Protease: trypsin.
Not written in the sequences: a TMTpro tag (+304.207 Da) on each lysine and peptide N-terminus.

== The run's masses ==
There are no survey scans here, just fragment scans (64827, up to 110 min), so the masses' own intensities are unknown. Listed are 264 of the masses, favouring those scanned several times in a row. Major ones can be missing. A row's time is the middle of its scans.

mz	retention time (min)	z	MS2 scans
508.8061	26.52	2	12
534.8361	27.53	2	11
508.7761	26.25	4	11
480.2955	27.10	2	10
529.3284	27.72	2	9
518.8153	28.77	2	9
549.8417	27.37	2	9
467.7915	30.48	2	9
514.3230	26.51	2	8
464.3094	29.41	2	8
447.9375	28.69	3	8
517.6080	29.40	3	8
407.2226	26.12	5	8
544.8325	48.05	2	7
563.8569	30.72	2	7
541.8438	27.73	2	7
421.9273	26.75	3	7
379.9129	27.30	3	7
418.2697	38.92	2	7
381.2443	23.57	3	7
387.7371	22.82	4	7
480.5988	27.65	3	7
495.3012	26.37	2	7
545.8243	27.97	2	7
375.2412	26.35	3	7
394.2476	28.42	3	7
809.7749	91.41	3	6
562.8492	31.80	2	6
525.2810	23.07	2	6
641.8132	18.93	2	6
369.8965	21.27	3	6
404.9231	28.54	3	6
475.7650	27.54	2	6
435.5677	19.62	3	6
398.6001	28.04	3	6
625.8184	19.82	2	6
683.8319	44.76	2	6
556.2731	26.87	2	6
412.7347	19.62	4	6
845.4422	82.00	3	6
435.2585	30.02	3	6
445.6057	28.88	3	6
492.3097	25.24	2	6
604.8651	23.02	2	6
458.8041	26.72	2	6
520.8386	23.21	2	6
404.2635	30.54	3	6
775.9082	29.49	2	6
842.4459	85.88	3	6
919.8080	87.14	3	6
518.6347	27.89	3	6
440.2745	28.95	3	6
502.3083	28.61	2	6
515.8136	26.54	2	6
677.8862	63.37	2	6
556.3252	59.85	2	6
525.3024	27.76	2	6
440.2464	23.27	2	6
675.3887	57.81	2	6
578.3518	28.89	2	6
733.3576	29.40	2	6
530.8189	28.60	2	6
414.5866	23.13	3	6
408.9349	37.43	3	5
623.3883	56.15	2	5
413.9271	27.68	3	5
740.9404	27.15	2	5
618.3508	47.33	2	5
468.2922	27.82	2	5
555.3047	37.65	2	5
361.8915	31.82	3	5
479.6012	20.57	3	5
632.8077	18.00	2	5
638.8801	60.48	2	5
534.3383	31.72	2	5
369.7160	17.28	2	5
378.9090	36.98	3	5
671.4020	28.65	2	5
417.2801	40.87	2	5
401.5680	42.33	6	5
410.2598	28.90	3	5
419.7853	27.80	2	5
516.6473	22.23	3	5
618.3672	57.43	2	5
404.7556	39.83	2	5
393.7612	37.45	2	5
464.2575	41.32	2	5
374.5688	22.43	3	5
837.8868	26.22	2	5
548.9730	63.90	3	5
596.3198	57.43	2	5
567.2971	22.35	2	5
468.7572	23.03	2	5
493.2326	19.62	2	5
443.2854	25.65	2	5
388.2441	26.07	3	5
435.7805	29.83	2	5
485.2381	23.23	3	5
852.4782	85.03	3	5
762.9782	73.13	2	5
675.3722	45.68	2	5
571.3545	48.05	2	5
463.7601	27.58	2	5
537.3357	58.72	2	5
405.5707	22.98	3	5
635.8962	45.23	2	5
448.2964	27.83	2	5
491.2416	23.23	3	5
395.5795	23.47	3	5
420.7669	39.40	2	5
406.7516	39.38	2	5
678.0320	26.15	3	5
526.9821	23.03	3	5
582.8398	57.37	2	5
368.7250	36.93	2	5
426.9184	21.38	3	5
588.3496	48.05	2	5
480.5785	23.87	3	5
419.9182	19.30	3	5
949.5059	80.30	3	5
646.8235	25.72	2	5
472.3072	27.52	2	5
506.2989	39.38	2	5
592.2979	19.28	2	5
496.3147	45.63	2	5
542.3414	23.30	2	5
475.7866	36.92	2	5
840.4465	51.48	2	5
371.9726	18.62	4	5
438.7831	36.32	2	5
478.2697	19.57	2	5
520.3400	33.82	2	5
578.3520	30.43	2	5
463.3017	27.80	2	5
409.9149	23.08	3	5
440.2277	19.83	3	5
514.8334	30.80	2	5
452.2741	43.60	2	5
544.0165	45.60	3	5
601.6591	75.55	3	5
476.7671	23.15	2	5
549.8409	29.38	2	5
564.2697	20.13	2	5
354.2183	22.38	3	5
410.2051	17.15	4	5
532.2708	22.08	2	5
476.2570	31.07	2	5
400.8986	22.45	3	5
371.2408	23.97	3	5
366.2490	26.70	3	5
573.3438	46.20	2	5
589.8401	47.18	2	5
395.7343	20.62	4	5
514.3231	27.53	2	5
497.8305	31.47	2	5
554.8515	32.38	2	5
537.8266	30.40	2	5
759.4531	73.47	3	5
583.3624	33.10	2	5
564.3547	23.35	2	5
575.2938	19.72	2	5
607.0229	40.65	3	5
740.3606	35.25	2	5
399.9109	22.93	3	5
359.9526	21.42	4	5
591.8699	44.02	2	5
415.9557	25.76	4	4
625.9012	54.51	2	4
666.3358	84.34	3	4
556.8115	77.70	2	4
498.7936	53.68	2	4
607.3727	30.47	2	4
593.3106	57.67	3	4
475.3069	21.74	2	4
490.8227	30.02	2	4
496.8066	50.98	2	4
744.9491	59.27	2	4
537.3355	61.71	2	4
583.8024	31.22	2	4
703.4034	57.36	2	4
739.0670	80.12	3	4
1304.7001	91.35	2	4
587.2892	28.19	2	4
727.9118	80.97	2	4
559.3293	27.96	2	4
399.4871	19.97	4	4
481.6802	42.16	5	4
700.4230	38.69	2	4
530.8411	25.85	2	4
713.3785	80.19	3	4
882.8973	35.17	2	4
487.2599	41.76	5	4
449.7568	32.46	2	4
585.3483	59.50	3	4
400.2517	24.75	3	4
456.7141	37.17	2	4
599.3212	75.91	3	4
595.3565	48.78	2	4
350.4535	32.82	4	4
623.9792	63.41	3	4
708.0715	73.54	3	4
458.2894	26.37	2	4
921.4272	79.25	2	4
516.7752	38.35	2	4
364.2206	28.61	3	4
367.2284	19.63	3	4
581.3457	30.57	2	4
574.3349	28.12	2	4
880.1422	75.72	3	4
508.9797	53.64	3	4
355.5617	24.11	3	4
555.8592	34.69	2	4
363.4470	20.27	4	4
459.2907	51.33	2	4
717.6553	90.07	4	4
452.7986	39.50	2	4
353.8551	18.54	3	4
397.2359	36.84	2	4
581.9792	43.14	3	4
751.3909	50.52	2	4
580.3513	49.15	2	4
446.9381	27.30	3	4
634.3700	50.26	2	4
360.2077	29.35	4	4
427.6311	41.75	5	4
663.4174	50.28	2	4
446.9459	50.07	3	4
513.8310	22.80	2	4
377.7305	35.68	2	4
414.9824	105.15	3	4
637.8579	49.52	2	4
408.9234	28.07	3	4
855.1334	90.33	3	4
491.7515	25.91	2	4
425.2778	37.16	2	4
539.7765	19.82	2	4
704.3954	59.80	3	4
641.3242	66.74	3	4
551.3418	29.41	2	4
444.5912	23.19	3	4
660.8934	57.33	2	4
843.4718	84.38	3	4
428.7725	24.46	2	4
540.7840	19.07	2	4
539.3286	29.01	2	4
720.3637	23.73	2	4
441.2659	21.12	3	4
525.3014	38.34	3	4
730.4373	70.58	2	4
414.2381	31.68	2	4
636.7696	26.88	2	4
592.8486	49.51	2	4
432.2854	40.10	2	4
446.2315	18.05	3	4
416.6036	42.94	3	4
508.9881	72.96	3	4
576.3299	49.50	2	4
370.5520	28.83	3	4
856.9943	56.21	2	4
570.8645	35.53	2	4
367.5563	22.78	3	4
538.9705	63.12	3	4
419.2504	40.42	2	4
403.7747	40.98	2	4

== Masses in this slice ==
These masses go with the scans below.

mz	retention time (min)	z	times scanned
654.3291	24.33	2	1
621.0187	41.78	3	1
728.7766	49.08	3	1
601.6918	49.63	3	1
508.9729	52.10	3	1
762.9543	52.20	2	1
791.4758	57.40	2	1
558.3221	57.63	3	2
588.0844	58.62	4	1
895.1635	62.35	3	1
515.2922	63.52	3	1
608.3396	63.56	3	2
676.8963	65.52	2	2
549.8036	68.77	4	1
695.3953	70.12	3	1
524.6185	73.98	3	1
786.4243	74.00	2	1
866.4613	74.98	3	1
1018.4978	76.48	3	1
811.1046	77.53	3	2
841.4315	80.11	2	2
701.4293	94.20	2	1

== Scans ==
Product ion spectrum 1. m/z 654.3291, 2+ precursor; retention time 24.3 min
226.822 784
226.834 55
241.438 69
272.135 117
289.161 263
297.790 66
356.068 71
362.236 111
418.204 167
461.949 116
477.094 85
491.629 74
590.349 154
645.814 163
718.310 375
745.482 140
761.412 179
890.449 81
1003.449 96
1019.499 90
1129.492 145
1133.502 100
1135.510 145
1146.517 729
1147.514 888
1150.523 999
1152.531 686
Ranked matches:
* GVEGNEENR, 99%
Labelled peaks:
289.161,y2
418.204,y3
718.310,y6
362.236,b1
590.349,b3
761.412,b5
890.449,b6
1019.499,b7
272.135,y2-NH3
645.814,precursor-NH3 2+

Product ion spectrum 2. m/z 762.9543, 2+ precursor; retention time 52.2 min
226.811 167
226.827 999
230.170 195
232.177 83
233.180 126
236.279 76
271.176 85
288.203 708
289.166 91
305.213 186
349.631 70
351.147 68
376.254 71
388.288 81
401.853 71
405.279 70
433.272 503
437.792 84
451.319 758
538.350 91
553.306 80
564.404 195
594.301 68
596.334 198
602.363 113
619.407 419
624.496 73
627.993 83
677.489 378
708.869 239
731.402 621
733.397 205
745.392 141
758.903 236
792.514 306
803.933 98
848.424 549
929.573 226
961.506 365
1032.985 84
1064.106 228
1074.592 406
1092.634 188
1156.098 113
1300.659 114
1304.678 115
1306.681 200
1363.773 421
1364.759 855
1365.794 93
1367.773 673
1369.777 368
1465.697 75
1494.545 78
Ranked matches:
* QYHDLIK, 99%
Labelled peaks:
451.319,y1
564.404,y2
677.489,y3
792.514,y4
929.573,y5
1092.634,y6
433.272,b1
596.334,b2
733.397,b3
848.424,b4
961.506,b5
1074.592,b6
405.279,a1
305.213,cleaved tag

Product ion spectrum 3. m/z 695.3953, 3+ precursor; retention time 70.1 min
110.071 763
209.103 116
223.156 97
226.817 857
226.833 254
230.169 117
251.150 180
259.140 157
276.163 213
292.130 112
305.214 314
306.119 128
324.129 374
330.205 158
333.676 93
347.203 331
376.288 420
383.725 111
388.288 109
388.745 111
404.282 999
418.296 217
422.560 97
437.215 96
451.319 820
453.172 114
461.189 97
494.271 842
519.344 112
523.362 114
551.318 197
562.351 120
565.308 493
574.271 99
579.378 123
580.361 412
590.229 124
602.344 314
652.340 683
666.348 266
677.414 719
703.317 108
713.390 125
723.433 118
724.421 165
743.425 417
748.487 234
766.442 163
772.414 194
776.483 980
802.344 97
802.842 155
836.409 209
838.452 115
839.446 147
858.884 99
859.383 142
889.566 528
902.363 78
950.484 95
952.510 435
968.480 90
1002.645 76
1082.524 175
Ranked matches:
* ITTGVLLNEDGSQ[+0.9840]K, 90%
Labelled peaks:
451.319,y1
580.361,y2
724.421,y4
839.446,y5
968.480,y6
1082.524,y7
418.296,b1
519.344,b2
677.414,b4
776.483,b5
889.566,b6
1002.645,b7
562.351,y2-H2O
950.484,y6-H2O
748.487,a5
305.214,cleaved tag

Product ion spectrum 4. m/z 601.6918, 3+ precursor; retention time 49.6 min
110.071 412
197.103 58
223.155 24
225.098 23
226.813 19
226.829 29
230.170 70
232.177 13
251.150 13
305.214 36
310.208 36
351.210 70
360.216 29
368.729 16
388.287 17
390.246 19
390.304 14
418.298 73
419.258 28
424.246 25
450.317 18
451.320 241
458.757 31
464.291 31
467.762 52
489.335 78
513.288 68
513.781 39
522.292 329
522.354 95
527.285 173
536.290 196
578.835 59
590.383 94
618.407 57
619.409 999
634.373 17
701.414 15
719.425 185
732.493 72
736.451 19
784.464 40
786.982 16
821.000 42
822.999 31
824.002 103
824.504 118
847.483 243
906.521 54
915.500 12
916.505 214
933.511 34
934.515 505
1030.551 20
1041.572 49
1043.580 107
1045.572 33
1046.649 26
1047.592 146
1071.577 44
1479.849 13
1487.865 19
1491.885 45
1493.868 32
Ranked matches: no peptide assigned

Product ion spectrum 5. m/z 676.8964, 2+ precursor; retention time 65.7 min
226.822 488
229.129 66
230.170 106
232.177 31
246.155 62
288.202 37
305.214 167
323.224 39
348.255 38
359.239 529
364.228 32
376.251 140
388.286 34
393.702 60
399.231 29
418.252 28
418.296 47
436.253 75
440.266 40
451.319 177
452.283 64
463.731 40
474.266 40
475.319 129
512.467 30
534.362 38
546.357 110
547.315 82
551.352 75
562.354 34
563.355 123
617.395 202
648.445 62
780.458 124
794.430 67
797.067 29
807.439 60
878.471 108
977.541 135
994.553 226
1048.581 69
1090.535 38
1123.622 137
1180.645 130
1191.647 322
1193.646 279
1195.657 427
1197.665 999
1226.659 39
Ranked matches:
* AVAAYVDIAR, 99%
Labelled peaks:
246.155,y2
359.239,y3
474.266,y4
807.439,y7
878.471,y8
977.541,y9
376.251,b1
475.319,b2
546.357,b3
617.395,b4
780.458,b5
994.553,b7
229.129,y2-NH3
348.255,a1
305.214,cleaved tag

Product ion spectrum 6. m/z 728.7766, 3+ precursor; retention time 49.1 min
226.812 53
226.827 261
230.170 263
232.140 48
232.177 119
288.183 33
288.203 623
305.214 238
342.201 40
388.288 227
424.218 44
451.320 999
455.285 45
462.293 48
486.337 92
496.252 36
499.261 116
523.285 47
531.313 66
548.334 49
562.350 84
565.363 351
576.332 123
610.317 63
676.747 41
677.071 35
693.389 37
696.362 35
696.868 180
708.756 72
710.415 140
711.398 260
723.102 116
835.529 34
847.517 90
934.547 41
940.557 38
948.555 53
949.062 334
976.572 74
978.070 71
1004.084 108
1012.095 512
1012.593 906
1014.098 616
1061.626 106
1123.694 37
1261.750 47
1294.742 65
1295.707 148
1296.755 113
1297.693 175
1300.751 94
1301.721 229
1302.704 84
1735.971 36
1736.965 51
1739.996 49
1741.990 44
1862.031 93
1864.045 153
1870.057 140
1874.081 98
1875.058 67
Ranked matches:
* GKESLPEKDLR, 90%
Labelled peaks:
288.203,y2
835.529,y4
1061.626,y6
531.313,y6 2+
1261.750,y8
462.293,b3 2+
1123.694,b5
562.350,b5 2+
949.062,b9 2+
940.557,b9-NH3 2+
723.102,precursor-NH3 3+
305.214,cleaved tag

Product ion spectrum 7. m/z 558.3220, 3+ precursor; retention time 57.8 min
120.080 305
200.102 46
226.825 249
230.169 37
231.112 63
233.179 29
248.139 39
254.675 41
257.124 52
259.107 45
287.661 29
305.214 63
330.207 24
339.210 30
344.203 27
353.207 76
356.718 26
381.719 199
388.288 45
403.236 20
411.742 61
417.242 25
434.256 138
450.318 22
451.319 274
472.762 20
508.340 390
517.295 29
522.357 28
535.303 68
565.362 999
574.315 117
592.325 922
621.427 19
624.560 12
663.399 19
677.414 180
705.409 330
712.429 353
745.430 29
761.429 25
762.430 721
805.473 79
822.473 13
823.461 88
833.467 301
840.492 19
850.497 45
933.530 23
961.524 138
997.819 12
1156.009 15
Ranked matches:
* ETGIGAQFGGK, 99%
Labelled peaks:
451.319,y1
508.340,y2
254.675,y2 2+
565.362,y3
712.429,y4
356.718,y4 2+
840.492,y5
434.256,b1
535.303,b2
592.325,b3
705.409,b4
762.430,b5
833.467,b6
961.524,b7
823.461,y5-NH3
517.295,b2-H2O
574.315,b3-H2O
677.414,a4
805.473,a6
933.530,a7
200.102,int(AQ)
257.124,int(GAQ)
120.080,immonium F
305.214,cleaved tag

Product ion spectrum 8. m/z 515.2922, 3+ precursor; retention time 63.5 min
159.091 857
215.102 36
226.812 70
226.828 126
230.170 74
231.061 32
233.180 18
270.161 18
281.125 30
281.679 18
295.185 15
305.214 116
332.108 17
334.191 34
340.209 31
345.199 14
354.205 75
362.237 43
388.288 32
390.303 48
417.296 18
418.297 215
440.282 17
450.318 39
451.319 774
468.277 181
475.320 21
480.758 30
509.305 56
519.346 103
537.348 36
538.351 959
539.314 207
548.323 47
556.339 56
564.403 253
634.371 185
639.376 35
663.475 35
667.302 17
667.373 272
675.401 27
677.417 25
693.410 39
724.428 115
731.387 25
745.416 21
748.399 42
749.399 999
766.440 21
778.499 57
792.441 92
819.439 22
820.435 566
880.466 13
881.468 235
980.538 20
Ranked matches:
* LTDDAWSK, 99%
Labelled peaks:
451.319,y1
538.351,y2
724.428,y3
418.297,b1
519.346,b2
634.371,b3
749.399,b4
820.435,b5
354.205,y3-NH3 2+
731.387,b4-H2O
390.303,a1
792.441,a5
231.061,int(DD)
332.108,int(TDD)
159.091,immonium W
305.214,cleaved tag
Apparently also in the isolation window: YAQVDVIK [z=3] - b2 539.314, y2 564.403, y3 663.475, b3 667.373, b4 766.440, y4 778.499, b5 881.468, b6 980.538

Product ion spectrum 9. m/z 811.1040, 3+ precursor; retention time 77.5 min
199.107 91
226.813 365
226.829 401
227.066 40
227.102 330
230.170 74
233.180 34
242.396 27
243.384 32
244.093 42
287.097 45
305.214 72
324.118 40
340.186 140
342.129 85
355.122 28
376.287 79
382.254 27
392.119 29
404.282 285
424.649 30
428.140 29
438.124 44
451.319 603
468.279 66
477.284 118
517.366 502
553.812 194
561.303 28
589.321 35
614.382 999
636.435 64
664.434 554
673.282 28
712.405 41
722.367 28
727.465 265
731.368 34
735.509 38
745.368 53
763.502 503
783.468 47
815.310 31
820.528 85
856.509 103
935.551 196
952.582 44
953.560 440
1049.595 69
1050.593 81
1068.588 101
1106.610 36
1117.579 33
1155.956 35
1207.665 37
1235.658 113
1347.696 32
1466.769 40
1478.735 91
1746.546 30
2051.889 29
Ranked matches:
* VIFVGDNGEQDPEIYK, 99%
Labelled peaks:
451.319,y1
614.382,y2
727.465,y3
856.509,y4
953.560,y5
477.284,y5 2+
1068.588,y6
404.282,b1
517.366,b2
664.434,b3
763.502,b4
820.528,b5
935.551,b6
1049.595,b7
1106.610,b8
1235.658,b9
1478.735,b11
468.279,y5-H2O 2+
376.287,a1
636.435,a3
735.509,a4
1207.665,a9
199.107,int(PE-CO)
227.102,int(PE)
244.093,int(QD)
287.097,int(GDN)
324.118,int(DPE-H2O)
340.186,int(PEI)
342.129,int(DPE)
305.214,cleaved tag
1050.593,b7 M+1

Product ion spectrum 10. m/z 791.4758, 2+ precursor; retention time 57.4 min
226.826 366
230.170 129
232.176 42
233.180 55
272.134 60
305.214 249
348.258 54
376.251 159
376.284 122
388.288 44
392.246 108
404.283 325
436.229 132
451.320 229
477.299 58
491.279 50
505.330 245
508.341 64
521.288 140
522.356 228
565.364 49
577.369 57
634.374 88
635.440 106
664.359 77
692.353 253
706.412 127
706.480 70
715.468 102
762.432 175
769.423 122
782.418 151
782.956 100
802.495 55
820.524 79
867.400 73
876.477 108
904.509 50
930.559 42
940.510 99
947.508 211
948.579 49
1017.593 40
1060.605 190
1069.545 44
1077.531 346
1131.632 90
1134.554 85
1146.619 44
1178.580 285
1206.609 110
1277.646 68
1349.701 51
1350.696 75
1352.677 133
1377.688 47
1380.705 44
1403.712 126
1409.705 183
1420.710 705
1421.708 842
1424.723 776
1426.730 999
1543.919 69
Ranked matches:
* SELQNAIAK, 99%
Labelled peaks:
451.320,y1
522.356,y2
635.440,y3
706.480,y4
820.524,y5
948.579,y6
392.246,b1
521.288,b2
634.374,b3
762.432,b4
876.477,b5
947.508,b6
1060.605,b7
1131.632,b8
505.330,y2-NH3
782.956,precursor-NH3 2+
305.214,cleaved tag
Apparently also in the isolation window: VTPLSQSEFNR [z=2] - y3 436.229, b4 715.468, b5 802.495, y7 867.400, b6 930.559, b7 1017.593, y9 1077.531, y10 1178.580

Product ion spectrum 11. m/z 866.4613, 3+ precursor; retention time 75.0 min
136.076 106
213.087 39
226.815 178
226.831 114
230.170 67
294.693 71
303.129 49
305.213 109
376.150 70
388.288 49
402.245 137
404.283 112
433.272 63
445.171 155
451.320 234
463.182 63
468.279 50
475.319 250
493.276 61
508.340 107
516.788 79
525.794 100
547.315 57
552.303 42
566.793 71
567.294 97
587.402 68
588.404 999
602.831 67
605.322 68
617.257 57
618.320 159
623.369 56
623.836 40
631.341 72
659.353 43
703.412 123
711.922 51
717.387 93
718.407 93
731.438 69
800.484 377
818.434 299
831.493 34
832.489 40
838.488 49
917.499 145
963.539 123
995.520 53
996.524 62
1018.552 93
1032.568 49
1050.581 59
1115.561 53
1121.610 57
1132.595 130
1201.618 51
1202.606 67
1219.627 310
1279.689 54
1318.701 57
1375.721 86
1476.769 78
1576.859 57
Ranked matches:
* VAIPDYSATGVSNTVTVTDNLR, 99%
Labelled peaks:
402.245,y3
618.320,y5
717.387,y6
818.434,y7
917.499,y8
1018.552,y9
1132.595,y10
566.793,y10 2+
1219.627,y11
1318.701,y12
1375.721,y13
1476.769,y14
404.283,b1
475.319,b2
588.404,b3
800.484,b5
963.539,b6
1050.581,b7
1121.610,b8
1279.689,b10
1115.561,y10-NH3
1201.618,y11-H2O
1202.606,y11-NH3
1032.568,b7-H2O
213.087,int(PD)
303.129,int(SNT)
376.150,int(PDY)
463.182,int(PDYS)
136.076,immonium Y
305.213,cleaved tag
567.294,y10 2+ M+1

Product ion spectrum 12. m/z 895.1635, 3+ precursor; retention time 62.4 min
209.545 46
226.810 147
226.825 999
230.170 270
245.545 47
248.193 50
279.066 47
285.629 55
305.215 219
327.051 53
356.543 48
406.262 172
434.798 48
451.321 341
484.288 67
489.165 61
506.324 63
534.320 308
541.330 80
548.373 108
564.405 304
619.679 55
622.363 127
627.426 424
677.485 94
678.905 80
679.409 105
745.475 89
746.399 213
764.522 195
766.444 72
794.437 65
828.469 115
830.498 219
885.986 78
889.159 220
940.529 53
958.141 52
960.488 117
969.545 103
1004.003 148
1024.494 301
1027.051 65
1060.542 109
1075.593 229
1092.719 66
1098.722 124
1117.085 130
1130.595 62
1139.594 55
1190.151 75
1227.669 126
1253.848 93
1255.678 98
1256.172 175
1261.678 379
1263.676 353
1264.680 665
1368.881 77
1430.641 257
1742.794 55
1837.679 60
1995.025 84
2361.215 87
Ranked matches:
* TQPDYDYQDGKSILK, 99%
Labelled peaks:
451.321,y1
564.405,y2
677.485,y3
764.522,y4
1253.848,y6
627.426,y6 2+
1368.881,y7
830.498,y9 2+
969.545,y11 2+
1027.051,y12 2+
1075.593,y13 2+
406.262,b1
534.320,b2
746.399,b4
1024.494,b6
1430.641,b9
960.488,b11 2+
1004.003,b12 2+
1060.542,b13 2+
1117.085,b14 2+
1130.595,y14-H2O 2+
506.324,a2
889.159,precursor-H2O 3+
305.215,cleaved tag

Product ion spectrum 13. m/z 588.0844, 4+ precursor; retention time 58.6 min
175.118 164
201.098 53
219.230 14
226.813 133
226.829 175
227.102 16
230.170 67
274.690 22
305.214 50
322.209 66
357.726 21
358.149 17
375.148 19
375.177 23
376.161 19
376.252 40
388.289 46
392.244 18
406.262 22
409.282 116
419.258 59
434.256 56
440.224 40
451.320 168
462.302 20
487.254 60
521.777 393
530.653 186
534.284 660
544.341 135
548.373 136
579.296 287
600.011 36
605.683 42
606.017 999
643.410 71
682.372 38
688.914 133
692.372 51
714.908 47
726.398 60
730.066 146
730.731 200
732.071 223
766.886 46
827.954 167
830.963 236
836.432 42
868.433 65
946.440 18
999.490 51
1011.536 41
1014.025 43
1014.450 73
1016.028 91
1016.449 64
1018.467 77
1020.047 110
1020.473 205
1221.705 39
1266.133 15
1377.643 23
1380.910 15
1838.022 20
Ranked matches:
* NDPEGRPTVFDRLPK, 99%
Labelled peaks:
451.320,y1
548.373,y2
274.690,y2 2+
409.282,y4 2+
688.914,y9 2+
530.653,y11 3+
606.017,y13 3+
419.258,b1
534.284,b2
487.254,b6 2+
766.886,b11 2+
440.224,int(PEGR)
305.214,cleaved tag

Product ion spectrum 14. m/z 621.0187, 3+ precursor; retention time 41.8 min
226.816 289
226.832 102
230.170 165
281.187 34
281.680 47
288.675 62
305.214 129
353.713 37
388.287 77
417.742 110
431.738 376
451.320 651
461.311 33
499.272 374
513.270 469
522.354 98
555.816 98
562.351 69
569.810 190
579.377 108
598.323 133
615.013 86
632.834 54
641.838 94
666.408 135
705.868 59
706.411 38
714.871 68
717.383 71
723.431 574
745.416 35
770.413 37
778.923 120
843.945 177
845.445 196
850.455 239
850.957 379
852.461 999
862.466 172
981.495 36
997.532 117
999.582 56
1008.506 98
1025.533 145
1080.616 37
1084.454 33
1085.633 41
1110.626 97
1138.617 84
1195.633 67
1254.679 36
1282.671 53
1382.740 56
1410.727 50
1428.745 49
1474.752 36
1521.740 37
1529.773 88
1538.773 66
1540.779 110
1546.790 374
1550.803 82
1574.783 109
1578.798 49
Ranked matches:
* RDSAQYLGSQK, 99%
Labelled peaks:
451.320,y1
579.377,y2
666.408,y3
723.431,y4
999.582,y6
461.311,b1
288.675,b2 2+
862.466,b5
431.738,b5 2+
1025.533,b6
513.270,b6 2+
1138.617,b7
569.810,b7 2+
1195.633,b8
598.323,b8 2+
1282.671,b9
641.838,b9 2+
1410.727,b10
705.868,b10 2+
562.351,y2-NH3
281.680,y2-NH3 2+
706.411,y4-NH3
717.383,b4-NH3
845.445,b5-NH3
1008.506,b6-NH3
632.834,b9-H2O 2+
997.532,a6
1110.626,a7
1254.679,a9
1382.740,a10
615.013,precursor-H2O 3+
305.214,cleaved tag

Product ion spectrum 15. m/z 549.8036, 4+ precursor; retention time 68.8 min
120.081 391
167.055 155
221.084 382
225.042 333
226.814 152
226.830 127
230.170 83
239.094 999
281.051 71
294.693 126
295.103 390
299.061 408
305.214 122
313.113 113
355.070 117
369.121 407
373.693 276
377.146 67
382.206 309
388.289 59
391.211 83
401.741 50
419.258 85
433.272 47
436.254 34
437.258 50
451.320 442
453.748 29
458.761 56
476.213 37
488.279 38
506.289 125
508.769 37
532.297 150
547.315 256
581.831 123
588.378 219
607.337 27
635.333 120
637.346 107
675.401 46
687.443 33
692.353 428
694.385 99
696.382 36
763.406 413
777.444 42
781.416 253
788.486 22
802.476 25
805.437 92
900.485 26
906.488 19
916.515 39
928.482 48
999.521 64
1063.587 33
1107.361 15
Ranked matches:
* NSEGLTQVFNDVHK, 99%
Labelled peaks:
451.320,y1
588.378,y2
294.693,y2 2+
687.443,y3
802.476,y4
401.741,y4 2+
916.515,y5
458.761,y5 2+
1063.587,y6
532.297,y6 2+
581.831,y7 2+
696.382,y9 2+
419.258,b1
506.289,b2
635.333,b3
692.353,b4
805.437,b5
906.488,b6
637.346,y8-NH3 2+
488.279,b2-H2O
607.337,a3
777.444,a5
377.146,int(FND)
476.213,int(VFND)
120.081,immonium F
305.214,cleaved tag

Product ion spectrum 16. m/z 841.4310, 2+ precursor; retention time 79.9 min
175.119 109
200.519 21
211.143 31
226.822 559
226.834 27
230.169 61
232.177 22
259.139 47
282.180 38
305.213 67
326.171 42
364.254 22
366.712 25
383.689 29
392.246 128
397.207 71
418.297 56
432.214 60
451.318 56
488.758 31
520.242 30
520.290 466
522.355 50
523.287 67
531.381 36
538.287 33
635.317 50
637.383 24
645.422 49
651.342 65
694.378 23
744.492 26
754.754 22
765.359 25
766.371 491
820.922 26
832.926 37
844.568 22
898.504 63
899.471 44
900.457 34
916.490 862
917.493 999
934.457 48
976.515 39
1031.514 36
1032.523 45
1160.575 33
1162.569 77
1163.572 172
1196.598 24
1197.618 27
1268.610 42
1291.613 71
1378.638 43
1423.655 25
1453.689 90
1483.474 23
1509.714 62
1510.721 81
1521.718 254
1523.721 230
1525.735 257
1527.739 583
Ranked matches:
* SMQDPIADMLTR, 99%
Labelled peaks:
175.119,y1
520.290,y4
635.317,y5
916.490,y8
1031.514,y9
392.246,b1
523.287,b2
651.342,b3
766.371,b4
976.515,b6
1162.569,b8
259.139,y2-NH3
899.471,y8-NH3
364.254,a1
282.180,int(PIA)
326.171,int(DPI)
397.207,int(DPIA)
305.213,cleaved tag
917.493,y8 M+1
1032.523,y9 M+1

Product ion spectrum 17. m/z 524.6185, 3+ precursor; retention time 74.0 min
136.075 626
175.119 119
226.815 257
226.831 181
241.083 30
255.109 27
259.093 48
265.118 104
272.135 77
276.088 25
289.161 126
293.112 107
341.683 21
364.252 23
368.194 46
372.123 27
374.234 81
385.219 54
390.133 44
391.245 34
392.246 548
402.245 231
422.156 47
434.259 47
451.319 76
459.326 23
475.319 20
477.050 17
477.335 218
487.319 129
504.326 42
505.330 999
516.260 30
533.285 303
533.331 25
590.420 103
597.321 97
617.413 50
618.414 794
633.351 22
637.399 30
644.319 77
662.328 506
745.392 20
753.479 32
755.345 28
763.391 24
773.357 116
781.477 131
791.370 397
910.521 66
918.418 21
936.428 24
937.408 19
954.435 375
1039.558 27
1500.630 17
Ranked matches:
* SIIYEEMLNR, 99%
Labelled peaks:
175.119,y1
289.161,y2
402.245,y3
533.285,y4
662.328,y5
791.370,y6
954.435,y7
392.246,b1
505.330,b2
618.414,b3
781.477,b4
910.521,b5
1039.558,b6
272.135,y2-NH3
385.219,y3-NH3
516.260,y4-NH3
644.319,y5-H2O
773.357,y6-H2O
936.428,y7-H2O
937.408,y7-NH3
487.319,b2-H2O
364.252,a1
477.335,a2
590.420,a3
753.479,a4
241.083,int(EE-H2O)
259.093,int(EE)
265.118,int(YE-CO)
293.112,int(YE)
372.123,int(EEM-H2O)
390.133,int(EEM)
422.156,int(YEE)
136.075,immonium Y

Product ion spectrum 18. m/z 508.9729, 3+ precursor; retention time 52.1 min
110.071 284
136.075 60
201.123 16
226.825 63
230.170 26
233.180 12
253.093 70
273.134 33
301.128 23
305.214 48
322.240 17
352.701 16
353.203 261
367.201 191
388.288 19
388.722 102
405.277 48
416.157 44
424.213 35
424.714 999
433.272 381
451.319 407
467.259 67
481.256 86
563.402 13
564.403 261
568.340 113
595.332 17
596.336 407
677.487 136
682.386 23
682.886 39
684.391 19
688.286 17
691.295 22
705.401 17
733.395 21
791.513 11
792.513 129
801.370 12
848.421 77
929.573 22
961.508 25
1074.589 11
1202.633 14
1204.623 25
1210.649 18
The same neutral mass as scan 2, in a different charge state and at about the same time. Recurring here: scan 2's b4, b5, b6, y1, y2, y3, y4 and y5.
Ranked matches:
* QYHDLIK, 99%
Labelled peaks:
451.319,y1
564.403,y2
677.487,y3
792.513,y4
929.573,y5
433.272,b1
596.336,b2
733.395,b3
367.201,b3 2+
848.421,b4
424.714,b4 2+
961.508,b5
481.256,b5 2+
1074.589,b6
405.277,a1
568.340,a2
705.401,a3
253.093,int(HD)
273.134,int(YH-CO)
301.128,int(YH)
416.157,int(YHD)
110.071,immonium H
136.075,immonium Y
305.214,cleaved tag

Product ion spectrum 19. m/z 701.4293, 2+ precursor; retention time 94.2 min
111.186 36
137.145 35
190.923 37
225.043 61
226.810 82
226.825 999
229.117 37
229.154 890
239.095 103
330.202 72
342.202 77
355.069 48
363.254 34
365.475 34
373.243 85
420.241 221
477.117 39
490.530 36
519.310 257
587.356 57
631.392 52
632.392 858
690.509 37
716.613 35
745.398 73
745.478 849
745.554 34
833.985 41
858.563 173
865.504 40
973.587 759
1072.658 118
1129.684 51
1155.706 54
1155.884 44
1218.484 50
Ranked matches:
* DVLLLDVTPL, 99%
Labelled peaks:
229.154,y2
330.202,y3
420.241,b1
519.310,b2
632.392,b3
745.478,b4
858.563,b5
973.587,b6
1072.658,b7
229.117,int(LD)
342.202,int(LLD)

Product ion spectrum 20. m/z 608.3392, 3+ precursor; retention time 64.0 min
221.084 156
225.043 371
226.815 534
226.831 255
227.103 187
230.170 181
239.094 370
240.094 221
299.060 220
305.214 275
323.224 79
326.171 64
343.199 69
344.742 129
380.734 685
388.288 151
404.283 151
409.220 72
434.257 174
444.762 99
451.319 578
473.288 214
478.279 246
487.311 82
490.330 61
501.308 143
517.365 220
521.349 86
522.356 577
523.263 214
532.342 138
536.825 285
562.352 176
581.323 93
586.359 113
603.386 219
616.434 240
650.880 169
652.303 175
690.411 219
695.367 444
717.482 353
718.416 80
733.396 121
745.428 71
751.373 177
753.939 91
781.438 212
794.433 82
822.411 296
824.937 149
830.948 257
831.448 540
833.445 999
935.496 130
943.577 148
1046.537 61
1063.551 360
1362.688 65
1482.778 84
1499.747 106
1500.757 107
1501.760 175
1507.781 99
Ranked matches:
* RALDQLAVEYAGGR, 99%
Labelled peaks:
523.263,y5
652.303,y6
751.373,y7
822.411,y8
935.496,y9
1063.551,y10
1362.688,y13
323.224,b3 2+
380.734,b4 2+
444.762,b5 2+
501.308,b6 2+
536.825,b7 2+
586.359,b8 2+
650.880,b9 2+
1046.537,y10-NH3
305.214,cleaved tag

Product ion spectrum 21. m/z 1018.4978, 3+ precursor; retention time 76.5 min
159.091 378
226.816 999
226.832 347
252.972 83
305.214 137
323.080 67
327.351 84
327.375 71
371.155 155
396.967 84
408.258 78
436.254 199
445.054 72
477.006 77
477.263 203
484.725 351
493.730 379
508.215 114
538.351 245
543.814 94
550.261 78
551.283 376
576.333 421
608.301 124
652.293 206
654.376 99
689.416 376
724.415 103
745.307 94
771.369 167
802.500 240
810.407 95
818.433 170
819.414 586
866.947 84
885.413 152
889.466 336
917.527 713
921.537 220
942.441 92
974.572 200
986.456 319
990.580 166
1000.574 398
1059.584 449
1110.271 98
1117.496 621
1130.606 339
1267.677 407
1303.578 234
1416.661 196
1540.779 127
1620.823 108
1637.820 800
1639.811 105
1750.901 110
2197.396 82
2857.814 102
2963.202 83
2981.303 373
Ranked matches:
* MN[+0.9840]GYNTMWLPGTDHAGIATQSVVER, 99%
Labelled peaks:
818.433,y7
889.466,y8
1059.584,y10
1130.606,y11
1267.677,y12
1540.779,y15
1637.820,y16
819.414,y16 2+
1750.901,y17
436.254,b1
551.283,b2
608.301,b3
771.369,b4
885.413,b5
986.456,b6
1117.496,b7
1303.578,b8
1416.661,b9
810.407,y16-H2O 2+
866.947,y17-H2O 2+
408.258,a1
371.155,int(PGTD)
508.215,int(PGTDH)
159.091,immonium W
305.214,cleaved tag

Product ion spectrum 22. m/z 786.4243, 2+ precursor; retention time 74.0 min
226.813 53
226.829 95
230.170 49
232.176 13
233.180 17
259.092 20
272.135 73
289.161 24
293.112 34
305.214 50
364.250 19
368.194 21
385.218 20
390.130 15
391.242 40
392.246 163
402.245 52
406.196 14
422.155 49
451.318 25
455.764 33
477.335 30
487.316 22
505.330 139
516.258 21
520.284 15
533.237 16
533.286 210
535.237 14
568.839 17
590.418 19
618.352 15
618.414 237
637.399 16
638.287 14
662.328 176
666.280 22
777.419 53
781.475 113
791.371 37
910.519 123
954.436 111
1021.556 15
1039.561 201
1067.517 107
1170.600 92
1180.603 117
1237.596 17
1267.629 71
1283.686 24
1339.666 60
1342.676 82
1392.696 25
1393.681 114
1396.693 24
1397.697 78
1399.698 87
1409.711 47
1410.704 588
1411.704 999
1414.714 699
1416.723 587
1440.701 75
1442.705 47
Same neutral mass as scan 17, in a different charge state and at about the same time. Shared peaks include that scan's b5, b6, y2, y3, y4, y5, y6 and y7.
Ranked matches:
* SIIYEEMLNR, 99%
Labelled peaks:
289.161,y2
402.245,y3
533.286,y4
662.328,y5
791.371,y6
954.436,y7
1067.517,y8
1180.603,y9
392.246,b1
505.330,b2
618.414,b3
781.475,b4
910.519,b5
1039.561,b6
1170.600,b7
1283.686,b8
272.135,y2-NH3
385.218,y3-NH3
516.258,y4-NH3
487.316,b2-H2O
1021.556,b6-H2O
364.250,a1
477.335,a2
590.418,a3
777.419,precursor-H2O 2+
390.130,int(EEM)
406.196,int(IYE)
422.155,int(YEE)
535.237,int(IYEE)
305.214,cleaved tag

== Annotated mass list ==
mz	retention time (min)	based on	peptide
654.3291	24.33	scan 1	GVEGNEENR
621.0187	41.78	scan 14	RDSAQYLGSQK
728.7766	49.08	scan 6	GKESLPEKDLR
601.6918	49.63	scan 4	unlabelled
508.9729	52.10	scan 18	QYHDLIK
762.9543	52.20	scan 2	QYHDLIK
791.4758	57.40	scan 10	SELQNAIAK
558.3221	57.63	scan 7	ETGIGAQFGGK
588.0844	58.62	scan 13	NDPEGRPTVFDRLPK
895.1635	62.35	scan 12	TQPDYDYQDGKSILK
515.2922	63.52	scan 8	LTDDAWSK
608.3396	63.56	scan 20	RALDQLAVEYAGGR
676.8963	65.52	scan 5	AVAAYVDIAR
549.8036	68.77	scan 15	NSEGLTQVFNDVHK
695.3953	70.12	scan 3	ITTGVLLNEDGSQ[+0.9840]K
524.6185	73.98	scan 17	SIIYEEMLNR
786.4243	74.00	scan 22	SIIYEEMLNR
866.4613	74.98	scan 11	VAIPDYSATGVSNTVTVTDNLR
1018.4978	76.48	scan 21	MN[+0.9840]GYNTMWLPGTDHAGIATQSVVER
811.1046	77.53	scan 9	VIFVGDNGEQDPEIYK
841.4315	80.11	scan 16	SMQDPIADMLTR
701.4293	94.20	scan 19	DVLLLDVTPL